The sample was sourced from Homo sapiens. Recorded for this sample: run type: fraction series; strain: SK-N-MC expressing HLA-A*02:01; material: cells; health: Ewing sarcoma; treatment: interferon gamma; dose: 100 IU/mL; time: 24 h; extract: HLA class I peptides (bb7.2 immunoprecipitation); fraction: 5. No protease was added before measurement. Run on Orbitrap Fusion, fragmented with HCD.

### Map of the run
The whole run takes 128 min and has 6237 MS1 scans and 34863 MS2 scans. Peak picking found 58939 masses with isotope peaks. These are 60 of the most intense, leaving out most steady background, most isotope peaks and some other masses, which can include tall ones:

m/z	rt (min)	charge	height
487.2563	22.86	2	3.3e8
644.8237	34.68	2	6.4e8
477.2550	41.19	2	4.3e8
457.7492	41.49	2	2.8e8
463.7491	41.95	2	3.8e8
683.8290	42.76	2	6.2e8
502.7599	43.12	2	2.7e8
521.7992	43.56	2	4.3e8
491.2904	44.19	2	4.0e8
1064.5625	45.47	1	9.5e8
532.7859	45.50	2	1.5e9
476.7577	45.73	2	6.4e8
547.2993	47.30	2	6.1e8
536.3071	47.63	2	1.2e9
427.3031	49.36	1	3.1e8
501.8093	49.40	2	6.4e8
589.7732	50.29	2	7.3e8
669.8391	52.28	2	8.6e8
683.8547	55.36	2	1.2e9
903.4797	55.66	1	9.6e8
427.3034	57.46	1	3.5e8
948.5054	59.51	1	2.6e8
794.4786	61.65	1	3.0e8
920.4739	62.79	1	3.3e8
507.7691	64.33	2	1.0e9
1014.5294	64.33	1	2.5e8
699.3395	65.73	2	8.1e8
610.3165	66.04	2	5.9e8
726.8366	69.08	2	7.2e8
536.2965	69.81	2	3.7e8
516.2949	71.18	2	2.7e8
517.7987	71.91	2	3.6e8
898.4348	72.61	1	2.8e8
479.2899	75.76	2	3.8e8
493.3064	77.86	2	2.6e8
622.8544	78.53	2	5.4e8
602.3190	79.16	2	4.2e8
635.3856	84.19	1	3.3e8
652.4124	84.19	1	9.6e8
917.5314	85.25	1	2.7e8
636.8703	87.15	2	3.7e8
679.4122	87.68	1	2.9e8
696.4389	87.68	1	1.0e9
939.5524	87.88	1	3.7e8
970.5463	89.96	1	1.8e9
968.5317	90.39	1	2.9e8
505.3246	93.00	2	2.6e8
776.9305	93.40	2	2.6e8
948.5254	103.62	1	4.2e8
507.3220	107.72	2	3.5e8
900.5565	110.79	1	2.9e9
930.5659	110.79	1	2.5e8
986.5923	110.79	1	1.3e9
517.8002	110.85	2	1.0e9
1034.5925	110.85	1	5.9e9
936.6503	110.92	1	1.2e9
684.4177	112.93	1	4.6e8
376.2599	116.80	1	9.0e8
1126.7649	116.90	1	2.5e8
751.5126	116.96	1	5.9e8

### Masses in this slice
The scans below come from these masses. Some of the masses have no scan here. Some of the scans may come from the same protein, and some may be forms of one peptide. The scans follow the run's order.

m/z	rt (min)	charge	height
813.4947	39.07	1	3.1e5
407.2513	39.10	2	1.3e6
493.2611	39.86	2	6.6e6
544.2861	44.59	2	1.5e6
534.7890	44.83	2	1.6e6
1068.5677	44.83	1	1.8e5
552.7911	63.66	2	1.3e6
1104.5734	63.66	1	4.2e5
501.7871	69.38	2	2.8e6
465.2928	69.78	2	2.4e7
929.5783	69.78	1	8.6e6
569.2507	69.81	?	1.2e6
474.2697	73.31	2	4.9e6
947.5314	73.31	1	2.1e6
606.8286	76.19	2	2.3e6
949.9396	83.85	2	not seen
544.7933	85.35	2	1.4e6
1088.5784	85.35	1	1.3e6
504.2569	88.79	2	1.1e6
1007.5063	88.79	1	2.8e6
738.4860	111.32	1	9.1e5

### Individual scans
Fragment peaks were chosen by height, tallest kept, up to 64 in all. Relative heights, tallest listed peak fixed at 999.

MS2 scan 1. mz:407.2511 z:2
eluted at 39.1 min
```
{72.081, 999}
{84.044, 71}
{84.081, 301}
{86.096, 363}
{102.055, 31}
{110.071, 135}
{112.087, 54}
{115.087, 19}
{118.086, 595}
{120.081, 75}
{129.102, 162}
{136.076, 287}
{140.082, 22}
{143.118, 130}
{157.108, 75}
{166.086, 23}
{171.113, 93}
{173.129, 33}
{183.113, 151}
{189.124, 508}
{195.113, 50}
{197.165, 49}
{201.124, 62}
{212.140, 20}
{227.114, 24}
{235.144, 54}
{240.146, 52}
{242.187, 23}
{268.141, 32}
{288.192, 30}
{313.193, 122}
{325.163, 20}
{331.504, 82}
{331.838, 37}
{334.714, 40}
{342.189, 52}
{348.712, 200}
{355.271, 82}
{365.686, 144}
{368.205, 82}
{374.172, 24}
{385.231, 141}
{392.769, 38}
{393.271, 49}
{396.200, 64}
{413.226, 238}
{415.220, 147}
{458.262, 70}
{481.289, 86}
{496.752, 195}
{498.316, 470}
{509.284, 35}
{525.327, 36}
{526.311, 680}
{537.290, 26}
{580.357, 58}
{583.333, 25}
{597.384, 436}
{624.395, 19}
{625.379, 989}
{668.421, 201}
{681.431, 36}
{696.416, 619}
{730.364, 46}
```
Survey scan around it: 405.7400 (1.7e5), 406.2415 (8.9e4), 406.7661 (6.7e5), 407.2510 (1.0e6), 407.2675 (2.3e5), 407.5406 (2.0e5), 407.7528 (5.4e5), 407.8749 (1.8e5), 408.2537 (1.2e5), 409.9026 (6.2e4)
Ions assigned: immonium V (72.081), immonium Q-NH3 (84.044), immonium L/I (86.096), immonium R-NH3 (112.087), y1 (118.086), y2-H2O (171.113), y2 (189.124), b2-NH3 (268.141), y3 (288.192), b6++ (313.193), b3-NH3 (325.163), b3 (342.189), b7++ (348.712), a4 (385.231), b4-NH3 (396.200), b4 (413.226), a5 (498.316), b5-NH3 (509.284), b5 (526.311), a6 (597.384), b6 (625.379), a7 (668.421), b7 (696.416)
Ranked matches:
1. RQGAIVAV 99%

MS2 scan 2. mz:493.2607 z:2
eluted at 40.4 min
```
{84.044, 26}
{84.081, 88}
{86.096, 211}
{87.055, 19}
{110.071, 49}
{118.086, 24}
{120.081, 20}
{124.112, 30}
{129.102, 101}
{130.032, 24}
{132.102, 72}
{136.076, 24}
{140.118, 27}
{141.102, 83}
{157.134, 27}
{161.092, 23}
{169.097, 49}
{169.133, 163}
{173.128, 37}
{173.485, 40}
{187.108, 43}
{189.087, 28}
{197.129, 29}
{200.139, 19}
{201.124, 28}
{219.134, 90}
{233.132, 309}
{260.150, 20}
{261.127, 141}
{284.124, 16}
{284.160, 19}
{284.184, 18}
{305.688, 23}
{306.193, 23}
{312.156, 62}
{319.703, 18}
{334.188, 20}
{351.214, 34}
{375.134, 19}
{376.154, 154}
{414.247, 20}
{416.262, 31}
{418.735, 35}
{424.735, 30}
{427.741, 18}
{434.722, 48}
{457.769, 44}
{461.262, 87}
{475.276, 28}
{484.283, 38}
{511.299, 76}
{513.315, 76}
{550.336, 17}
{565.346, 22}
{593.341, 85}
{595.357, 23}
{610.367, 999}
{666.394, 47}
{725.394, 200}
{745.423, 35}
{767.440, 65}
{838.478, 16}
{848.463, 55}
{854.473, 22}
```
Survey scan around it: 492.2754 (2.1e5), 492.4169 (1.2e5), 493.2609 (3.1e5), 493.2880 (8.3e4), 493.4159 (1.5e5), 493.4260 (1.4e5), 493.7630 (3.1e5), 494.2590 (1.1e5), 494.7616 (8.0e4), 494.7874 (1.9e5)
Ions assigned: immonium L/I (86.096), y1 (118.086), b2-CH4SO (197.129), a2 (233.132), b2 (261.127), y6++ (305.688), b3-CH4SO (312.156), internal-PPR (351.214), b3 (376.154), y4 (416.262), b8++ (434.722), precursor-CH4SO++ (461.262), y5 (513.315), y6-NH3 (593.341), y6 (610.367), y7 (725.394), y8 (838.478)
Ranked matches:
1. M(+15.99)IDPPRAAV 99%
Likely interfering peptide: APAKNIATSL, 2+, precursor 493.29. Ions: y1 (132.102), b2 (169.097), y2 (219.134), b6 (595.357), b7 (666.394), b8 (767.440), b9 (854.473)

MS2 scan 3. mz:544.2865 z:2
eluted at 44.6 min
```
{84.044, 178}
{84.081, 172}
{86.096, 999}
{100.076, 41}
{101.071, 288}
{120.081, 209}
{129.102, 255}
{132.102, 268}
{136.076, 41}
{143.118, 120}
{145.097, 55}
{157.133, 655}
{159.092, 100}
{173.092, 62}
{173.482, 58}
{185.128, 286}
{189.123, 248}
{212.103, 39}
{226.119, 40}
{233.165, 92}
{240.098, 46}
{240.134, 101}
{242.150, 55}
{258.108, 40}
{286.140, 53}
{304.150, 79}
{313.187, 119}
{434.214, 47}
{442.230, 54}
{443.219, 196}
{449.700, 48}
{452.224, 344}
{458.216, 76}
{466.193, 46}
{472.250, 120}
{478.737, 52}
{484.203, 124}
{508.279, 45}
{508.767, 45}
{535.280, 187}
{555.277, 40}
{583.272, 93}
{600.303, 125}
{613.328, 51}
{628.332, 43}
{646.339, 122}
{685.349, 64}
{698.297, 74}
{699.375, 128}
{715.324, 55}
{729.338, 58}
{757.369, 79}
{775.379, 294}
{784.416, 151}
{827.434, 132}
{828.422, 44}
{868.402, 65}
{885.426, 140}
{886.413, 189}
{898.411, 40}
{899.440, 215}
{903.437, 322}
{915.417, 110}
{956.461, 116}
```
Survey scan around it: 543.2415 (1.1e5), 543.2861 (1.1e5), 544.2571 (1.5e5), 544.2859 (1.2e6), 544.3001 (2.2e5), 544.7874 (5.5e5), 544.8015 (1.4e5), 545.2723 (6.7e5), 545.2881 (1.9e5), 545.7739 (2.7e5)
Ions assigned: immonium E-H2O (84.044), immonium K-NH3 (84.081), immonium L/I (86.096), immonium Q (101.071), y1 (132.102), a2 (157.133), b2 (185.128), y2 (189.123), internal-QE-H2O (240.098), internal-LQ (242.150), internal-QE (258.108), y3-H2O (286.140), y3 (304.150), b3 (313.187), b4 (442.230), y8-H2O++ (443.219), y8++ (452.224), b9++ (478.737), y9++ (508.767), precursor-H2O++ (535.280), y6-H2O (628.332), y6 (646.339), b6 (685.349), y7-H2O (757.369), y7 (775.379), b7 (784.416), y8-H2O (885.426), y8-NH3 (886.413), b8 (899.440), y8 (903.437), b9 (956.461)
Ranked matches:
1. ALQEKDVDGL 99%

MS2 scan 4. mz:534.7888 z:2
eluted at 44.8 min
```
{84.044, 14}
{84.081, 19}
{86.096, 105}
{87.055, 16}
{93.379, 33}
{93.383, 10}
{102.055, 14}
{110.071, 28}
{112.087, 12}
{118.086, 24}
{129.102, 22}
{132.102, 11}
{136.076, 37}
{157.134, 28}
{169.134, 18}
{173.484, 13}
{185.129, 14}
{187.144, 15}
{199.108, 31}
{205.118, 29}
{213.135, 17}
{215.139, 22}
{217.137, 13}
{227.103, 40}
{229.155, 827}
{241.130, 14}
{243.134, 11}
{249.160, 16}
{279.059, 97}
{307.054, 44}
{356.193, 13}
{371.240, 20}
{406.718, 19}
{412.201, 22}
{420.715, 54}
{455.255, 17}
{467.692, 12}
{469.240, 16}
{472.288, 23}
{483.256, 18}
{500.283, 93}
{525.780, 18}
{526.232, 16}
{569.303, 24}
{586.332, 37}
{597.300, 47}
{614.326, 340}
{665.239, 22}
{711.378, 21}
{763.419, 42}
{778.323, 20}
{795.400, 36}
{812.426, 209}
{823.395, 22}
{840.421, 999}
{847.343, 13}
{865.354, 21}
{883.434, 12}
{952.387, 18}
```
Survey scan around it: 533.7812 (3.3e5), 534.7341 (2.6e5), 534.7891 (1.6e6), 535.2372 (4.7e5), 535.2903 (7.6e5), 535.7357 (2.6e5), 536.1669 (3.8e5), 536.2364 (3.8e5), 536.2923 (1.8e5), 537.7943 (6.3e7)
Ions assigned: immonium E-H2O (84.044), immonium L/I (86.096), immonium N (87.055), immonium E (102.055), immonium R-NH3 (112.087), y1 (132.102), internal-TL-CO (187.144), internal-PE-CO (199.108), internal-TL (215.139), internal-PE (227.103), y2 (229.155), b2-NH3 (241.130), internal-LE (243.134), b6++ (356.193), b3 (371.240), b7-NH3++ (412.201), b7++ (420.715), y4 (455.255), b8++ (469.240), a4 (472.288), b4-NH3 (483.256), b4 (500.283), precursor-H2O++ (525.780), a5 (586.332), b5-NH3 (597.300), b5 (614.326), b6 (711.378), a7 (812.426), b7-NH3 (823.395), b7 (840.421)
Ranked matches:
1. RTLENPEPL 99%

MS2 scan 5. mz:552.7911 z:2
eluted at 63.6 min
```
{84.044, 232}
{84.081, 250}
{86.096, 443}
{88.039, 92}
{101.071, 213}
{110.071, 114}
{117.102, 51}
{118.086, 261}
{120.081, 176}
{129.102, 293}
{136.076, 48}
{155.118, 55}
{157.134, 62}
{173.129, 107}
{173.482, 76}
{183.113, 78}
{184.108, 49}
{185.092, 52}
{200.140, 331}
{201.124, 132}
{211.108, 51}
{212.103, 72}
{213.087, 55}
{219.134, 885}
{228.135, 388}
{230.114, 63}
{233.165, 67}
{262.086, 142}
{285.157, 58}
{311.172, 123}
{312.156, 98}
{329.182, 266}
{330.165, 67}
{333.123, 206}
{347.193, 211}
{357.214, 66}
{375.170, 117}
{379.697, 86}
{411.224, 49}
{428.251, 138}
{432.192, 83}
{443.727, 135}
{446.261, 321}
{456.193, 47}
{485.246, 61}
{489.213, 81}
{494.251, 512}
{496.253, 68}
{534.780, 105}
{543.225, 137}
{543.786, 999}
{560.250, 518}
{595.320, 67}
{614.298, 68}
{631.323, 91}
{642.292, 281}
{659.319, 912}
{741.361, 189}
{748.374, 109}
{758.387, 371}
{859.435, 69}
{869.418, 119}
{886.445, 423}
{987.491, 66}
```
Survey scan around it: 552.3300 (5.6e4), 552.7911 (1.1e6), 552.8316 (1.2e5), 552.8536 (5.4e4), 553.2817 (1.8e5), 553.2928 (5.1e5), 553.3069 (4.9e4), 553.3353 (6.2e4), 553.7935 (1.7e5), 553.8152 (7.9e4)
Ions assigned: immonium Q-NH3 (84.044), immonium L/I (86.096), immonium Q (101.071), y1 (118.086), a2 (200.140), y2-H2O (201.124), b2-NH3 (211.108), internal-QT-H2O (212.103), y2 (219.134), b2 (228.135), internal-QT (230.114), internal-M(+15.99)N (262.086), internal-NAV (285.157), b3-CH4SO (311.172), y3-H2O (329.182), y3-NH3 (330.165), internal-M(+15.99)NA (333.123), y3 (347.193), b3 (375.170), y4-H2O (428.251), internal-M(+15.99)NAV (432.192), y4 (446.261), b4 (489.213), b5-CH4SO (496.253), b5-NH3 (543.225), precursor-H2O++ (543.786), b5 (560.250), b6-CH4SO (595.320), a6 (631.323), b6-NH3 (642.292), b6 (659.319), b7-NH3 (741.361), b7 (758.387), y8-H2O (859.435), b8-NH3 (869.418), b8 (886.445), b9 (987.491)
Ranked matches:
1. NLM(+15.99)NAVVQTV 99%

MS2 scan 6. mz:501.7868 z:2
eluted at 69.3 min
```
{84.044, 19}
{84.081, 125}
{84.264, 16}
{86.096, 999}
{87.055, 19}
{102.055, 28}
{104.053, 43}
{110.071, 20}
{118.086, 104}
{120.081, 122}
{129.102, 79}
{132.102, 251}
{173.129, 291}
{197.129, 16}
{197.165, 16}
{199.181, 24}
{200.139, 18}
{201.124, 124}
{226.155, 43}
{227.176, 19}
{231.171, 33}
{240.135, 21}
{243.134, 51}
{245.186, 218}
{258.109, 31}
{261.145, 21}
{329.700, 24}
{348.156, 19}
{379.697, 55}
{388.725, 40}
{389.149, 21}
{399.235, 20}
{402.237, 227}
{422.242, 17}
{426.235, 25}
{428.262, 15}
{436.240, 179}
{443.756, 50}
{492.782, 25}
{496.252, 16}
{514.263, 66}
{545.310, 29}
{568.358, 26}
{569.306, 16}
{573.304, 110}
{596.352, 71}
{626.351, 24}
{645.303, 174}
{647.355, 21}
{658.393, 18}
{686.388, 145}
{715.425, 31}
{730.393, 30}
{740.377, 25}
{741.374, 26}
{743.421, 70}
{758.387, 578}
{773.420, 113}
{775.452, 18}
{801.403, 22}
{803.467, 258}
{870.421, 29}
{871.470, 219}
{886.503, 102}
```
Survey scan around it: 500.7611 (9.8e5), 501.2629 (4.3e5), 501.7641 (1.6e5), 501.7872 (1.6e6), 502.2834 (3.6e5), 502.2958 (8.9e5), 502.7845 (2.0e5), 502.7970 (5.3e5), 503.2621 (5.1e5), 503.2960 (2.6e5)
Ions assigned: immonium Q-NH3 (84.044), immonium K-NH3 (84.081), immonium L/I (86.096), immonium M (104.053), y1 (132.102), y2-H2O (227.176), b2-NH3 (240.135), y2 (245.186), internal-AAD (258.109), b7++ (379.697), internal-AADM (389.149), b4 (399.235), b8++ (436.240), precursor-H2O++ (492.782), b5-H2O (496.252), b5 (514.263), b6 (645.303), a7 (730.393), b7-H2O (740.377), b7 (758.387), b8 (871.470)
Ranked matches:
1. KQAADMILL 99%

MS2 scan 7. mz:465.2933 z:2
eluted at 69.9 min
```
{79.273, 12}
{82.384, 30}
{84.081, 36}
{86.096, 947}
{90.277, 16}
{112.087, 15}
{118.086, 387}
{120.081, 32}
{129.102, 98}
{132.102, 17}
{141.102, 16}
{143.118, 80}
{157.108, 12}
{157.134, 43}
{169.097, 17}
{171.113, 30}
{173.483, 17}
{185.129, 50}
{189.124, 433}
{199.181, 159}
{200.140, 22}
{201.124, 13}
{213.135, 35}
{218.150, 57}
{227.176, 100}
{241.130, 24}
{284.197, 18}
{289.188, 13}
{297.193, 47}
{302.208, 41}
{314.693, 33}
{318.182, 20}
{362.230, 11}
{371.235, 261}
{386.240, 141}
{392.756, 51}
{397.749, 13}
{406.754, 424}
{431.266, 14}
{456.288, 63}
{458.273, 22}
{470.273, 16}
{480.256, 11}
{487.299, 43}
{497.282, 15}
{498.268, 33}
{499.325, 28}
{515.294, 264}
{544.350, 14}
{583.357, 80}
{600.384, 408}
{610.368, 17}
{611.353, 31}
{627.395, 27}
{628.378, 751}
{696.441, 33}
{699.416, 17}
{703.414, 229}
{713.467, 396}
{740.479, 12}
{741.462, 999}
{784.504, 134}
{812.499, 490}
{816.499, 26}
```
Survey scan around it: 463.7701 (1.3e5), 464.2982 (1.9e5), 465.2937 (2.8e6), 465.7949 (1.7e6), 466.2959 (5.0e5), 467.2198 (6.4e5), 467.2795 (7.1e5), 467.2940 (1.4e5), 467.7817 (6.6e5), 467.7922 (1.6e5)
Ions assigned: immonium L/I (86.096), immonium R-NH3 (112.087), y1 (118.086), internal-LA-CO (157.134), y2-H2O (171.113), internal-LA (185.129), y2 (189.124), internal-LL-CO (199.181), internal-LS (201.124), internal-LL (227.176), b2-NH3 (241.130), y3-H2O (284.197), y3 (302.208), b6++ (314.693), b7-H2O++ (362.230), b8-H2O++ (397.749), b8++ (406.754), precursor-H2O++ (456.288), b4 (458.273), a5 (487.299), b5-H2O (497.282), b5-NH3 (498.268), b5 (515.294), a6 (600.384), b6-H2O (610.368), b6-NH3 (611.353), b6 (628.378), a7 (713.467), b7 (741.462), a8 (784.504), b8 (812.499)
Ranked matches:
1. RTLSGLLAV 99%

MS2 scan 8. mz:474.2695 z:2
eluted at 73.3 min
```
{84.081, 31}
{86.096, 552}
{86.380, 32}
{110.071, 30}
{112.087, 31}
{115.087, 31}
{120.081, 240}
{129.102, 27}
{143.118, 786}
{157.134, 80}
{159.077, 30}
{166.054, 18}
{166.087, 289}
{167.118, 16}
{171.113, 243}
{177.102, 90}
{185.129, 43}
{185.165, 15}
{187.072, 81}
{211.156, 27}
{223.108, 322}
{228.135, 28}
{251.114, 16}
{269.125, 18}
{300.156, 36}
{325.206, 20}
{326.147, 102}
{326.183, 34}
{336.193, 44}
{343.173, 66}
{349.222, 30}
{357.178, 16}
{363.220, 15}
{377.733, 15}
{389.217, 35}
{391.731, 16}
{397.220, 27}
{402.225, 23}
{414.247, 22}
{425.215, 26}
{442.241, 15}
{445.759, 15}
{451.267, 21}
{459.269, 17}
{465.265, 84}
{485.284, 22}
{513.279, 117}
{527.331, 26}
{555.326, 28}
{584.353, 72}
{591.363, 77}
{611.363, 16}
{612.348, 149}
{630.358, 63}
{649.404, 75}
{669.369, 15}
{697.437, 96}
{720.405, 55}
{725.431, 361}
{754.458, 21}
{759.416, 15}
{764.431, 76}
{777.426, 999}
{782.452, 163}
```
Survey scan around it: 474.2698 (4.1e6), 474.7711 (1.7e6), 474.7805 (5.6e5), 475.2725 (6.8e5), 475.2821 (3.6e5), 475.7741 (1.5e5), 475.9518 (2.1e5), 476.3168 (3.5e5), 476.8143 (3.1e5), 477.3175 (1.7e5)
Ions assigned: immonium L/I (86.096), immonium R-NH3 (112.087), immonium F (120.081), a2 (143.118), internal-GE-CO (159.077), y1 (166.087), b2 (171.113), internal-GE (187.072), y2 (223.108), b3 (228.135), y3 (336.193), internal-GER (343.173), b4 (357.178), b7++ (363.220), y7++ (389.217), b8++ (391.731), internal-GERV (442.241), y8++ (445.759), precursor-H2O++ (465.265), a5 (485.284), b5 (513.279), a6 (584.353), y5 (591.363), b6 (612.348), a7 (697.437), y6 (720.405), b7 (725.431), a8 (754.458), y7-H2O (759.416), y7 (777.426), b8 (782.452)
Ranked matches:
1. GLGERVLGF 99%
Likely interfering peptide: ALDPIIHGL, 2+, precursor 474.78. Ions: b2 (185.129), b3 (300.156), y3 (326.183), y6 (649.404), y7 (764.431)

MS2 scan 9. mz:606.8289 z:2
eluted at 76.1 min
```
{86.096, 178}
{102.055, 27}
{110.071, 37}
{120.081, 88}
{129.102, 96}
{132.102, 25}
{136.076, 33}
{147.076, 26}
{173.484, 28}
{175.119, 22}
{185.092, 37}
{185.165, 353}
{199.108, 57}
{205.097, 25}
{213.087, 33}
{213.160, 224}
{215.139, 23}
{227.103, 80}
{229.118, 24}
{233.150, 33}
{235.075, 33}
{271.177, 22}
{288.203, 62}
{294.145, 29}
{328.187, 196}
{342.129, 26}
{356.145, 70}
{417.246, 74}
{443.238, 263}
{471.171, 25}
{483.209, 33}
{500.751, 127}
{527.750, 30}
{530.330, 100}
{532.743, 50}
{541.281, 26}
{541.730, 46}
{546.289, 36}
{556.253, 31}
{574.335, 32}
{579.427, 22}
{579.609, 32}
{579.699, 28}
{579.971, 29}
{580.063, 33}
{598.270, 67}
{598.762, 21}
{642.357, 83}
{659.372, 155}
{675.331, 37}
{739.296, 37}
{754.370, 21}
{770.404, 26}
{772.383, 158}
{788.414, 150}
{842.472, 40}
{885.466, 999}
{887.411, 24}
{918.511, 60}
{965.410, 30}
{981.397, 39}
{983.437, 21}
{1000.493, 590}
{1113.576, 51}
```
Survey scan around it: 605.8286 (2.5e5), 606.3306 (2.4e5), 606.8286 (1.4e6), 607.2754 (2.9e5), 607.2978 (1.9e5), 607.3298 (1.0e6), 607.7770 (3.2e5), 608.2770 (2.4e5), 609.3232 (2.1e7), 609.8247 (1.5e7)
Ions assigned: immonium L/I (86.096), immonium E (102.055), y1 (132.102), internal-DP-CO (185.092), a2 (185.165), internal-PE-CO (199.108), internal-DP (213.087), b2 (213.160), internal-PE (227.103), internal-LD (229.118), y2-NH3 (271.177), y2 (288.203), b3 (328.187), internal-DPE (342.129), internal-PEE (356.145), y3 (417.246), y7++ (443.238), internal-DPEE (471.171), y8++ (500.751), y4 (530.330), b9++ (541.281), internal-PEELE (598.270), y5 (659.372), internal-PEELER (754.370), y6-H2O (770.404), y6 (788.414), y7 (885.466), y8 (1000.493), y9 (1113.576)
Ranked matches:
1. VLDPEELERL 99%

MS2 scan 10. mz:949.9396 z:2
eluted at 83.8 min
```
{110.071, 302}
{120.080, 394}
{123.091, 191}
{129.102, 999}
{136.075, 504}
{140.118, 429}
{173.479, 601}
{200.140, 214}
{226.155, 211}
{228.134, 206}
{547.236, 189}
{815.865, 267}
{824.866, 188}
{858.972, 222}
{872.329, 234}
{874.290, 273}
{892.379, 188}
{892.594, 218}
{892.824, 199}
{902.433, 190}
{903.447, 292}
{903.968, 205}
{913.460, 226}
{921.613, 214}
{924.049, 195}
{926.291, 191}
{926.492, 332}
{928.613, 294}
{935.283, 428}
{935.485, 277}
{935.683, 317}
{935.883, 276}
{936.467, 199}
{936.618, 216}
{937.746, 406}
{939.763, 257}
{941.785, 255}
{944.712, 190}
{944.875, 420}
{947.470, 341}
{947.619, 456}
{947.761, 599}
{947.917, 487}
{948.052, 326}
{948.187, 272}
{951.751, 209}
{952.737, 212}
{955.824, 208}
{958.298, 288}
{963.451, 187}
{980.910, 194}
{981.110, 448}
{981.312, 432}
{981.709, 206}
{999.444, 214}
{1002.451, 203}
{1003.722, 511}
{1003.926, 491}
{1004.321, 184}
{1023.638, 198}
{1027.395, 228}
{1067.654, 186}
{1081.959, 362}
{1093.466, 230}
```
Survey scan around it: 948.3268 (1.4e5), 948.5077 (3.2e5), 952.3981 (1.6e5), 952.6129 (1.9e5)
Ions assigned: no ion series assigned
Ranked matches: no peptide assigned

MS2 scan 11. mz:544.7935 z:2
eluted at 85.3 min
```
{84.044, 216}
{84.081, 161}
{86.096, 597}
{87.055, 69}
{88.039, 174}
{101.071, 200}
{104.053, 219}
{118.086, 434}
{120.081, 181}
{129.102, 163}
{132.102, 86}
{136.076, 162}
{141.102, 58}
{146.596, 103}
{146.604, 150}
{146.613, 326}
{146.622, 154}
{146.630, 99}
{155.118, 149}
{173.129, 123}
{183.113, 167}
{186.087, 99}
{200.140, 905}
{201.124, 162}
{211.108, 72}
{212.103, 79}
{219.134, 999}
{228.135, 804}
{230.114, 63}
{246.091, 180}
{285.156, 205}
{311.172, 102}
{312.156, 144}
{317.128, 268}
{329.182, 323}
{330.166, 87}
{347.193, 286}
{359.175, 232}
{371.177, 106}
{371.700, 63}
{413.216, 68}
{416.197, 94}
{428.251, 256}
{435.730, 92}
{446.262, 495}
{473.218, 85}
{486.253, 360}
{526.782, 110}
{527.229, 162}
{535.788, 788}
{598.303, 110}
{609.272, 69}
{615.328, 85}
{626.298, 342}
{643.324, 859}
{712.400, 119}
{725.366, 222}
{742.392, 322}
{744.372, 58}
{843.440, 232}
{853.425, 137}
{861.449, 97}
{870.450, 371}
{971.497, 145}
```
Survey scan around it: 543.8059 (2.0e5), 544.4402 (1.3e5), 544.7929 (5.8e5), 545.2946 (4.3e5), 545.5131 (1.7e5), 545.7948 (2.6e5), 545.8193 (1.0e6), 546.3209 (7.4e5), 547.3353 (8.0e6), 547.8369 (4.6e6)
Compared with scan 5, the neutral mass is about 16.00 Da lighter. Recurring here: that scan's b2, y1, y2, y3 and y4. Moved by the same mass: that scan's b3 to 359.175, b4 to 473.218, b6 to 643.324, b7 to 742.392, b8 to 870.450.
Ions assigned: immonium Q-NH3 (84.044), immonium L/I (86.096), a1 (87.055), immonium Q (101.071), immonium M (104.053), y1 (118.086), internal-NA (186.087), a2 (200.140), y2-H2O (201.124), b2-NH3 (211.108), internal-QT-H2O (212.103), y2 (219.134), b2 (228.135), internal-QT (230.114), internal-MN (246.091), internal-NAV (285.156), internal-MNA (317.128), y3-H2O (329.182), y3-NH3 (330.166), y3 (347.193), b3 (359.175), internal-MNAV (416.197), y4-H2O (428.251), y4 (446.262), b4 (473.218), b5-NH3 (527.229), precursor-H2O++ (535.788), a6 (615.328), b6-NH3 (626.298), b6 (643.324), y7-H2O (712.400), b7-NH3 (725.366), b7 (742.392), y8-H2O (843.440), b8-NH3 (853.425), y8 (861.449), b8 (870.450), b9 (971.497)
Ranked matches:
1. NLMNAVVQTV 99%

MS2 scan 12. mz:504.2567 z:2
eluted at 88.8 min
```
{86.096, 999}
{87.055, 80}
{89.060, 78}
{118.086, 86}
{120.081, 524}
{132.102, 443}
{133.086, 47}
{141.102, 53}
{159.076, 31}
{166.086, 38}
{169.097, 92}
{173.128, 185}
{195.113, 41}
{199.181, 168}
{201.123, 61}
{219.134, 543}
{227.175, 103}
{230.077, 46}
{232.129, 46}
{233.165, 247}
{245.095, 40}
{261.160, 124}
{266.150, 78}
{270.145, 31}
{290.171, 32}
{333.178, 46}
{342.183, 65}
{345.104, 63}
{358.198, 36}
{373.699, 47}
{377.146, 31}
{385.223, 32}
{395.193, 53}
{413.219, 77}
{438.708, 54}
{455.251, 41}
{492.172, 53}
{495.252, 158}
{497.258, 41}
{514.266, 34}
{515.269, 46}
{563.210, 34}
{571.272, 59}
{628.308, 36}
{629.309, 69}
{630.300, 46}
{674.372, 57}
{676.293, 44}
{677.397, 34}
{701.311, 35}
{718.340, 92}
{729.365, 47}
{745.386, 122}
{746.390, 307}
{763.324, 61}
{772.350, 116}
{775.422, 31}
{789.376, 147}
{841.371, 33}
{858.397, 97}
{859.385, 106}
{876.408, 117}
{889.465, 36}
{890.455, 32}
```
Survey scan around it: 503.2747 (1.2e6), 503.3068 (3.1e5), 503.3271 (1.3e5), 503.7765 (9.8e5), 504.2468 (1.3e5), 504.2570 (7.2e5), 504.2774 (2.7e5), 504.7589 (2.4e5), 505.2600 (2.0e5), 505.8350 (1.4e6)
Ions assigned: immonium L/I (86.096), immonium N (87.055), immonium F (120.081), y1 (132.102), internal-AS (159.076), a2 (199.181), y2-H2O (201.123), y2 (219.134), b2 (227.175), internal-DN (230.077), y3 (290.171), internal-DDN (345.104), internal-DNF (377.146), internal-DDNF (492.172), precursor-H2O++ (495.252), b5 (571.272), b6-NH3 (701.311), b6 (718.340), y7-H2O (763.324), b7-NH3 (772.350), b7 (789.376), b8-H2O (858.397), b8-NH3 (859.385), b8 (876.408)
Ranked matches:
1. LLDDNFASI 99%

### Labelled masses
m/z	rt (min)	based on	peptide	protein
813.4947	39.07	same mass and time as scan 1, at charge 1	RQGAIVAV	ATP1A1 (or a close relative)
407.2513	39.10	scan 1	RQGAIVAV	ATP1A1 (or a close relative)
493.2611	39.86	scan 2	M(+15.99)IDPPRAAV	ATP1A1 (or a close relative)
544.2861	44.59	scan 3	ALQEKDVDGL	CTNNA1
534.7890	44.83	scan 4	RTLENPEPL	TCAF1
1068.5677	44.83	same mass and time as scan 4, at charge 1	RTLENPEPL	TCAF1
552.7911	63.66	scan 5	NLM(+15.99)NAVVQTV	CTNNA1 (or a close relative)
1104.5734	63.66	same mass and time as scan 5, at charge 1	NLM(+15.99)NAVVQTV	CTNNA1 (or a close relative)
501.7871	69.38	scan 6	KQAADMILL	ATP1A1 (or a close relative)
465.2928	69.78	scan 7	RTLSGLLAV	TCAF1
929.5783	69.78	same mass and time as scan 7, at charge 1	RTLSGLLAV	TCAF1
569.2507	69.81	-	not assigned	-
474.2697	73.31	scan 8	GLGERVLGF	ATP1A1 (or a close relative)
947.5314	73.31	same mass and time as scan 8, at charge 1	GLGERVLGF	ATP1A1 (or a close relative)
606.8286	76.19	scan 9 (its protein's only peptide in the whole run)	VLDPEELERL	MYOM2 (rests on one peptide)
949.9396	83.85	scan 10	not assigned	-
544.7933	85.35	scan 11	NLMNAVVQTV	CTNNA1 (or a close relative)
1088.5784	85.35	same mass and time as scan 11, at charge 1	NLMNAVVQTV	CTNNA1 (or a close relative)
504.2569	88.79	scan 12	LLDDNFASI	ATP1A1 (or a close relative)
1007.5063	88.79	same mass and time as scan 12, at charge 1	LLDDNFASI	ATP1A1 (or a close relative)
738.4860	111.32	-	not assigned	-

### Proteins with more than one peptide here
- Scans 1, 2, 6, 8 and 12: 5 peptides of Sodium/potassium-transporting ATPase subunit alpha-1 (ATP1A1, P05023). These scans cover residues 547-555, 591-599, 707-714 and 743-758 of its 1023 residues. Each could also come from a close relative.
- Scans 3, 5 and 11: 2 peptides of Catenin alpha-1 (CTNNA1, P35221). These scans cover residues 529-538 and 824-833 of its 906 residues. 1 of the peptides could also come from a close relative.
- Scans 4 and 7: 2 peptides of TRPM8 channel-associated factor 1 (TCAF1, Q9Y4C2). These scans cover residues 308-316 and 679-687 of its 921 residues.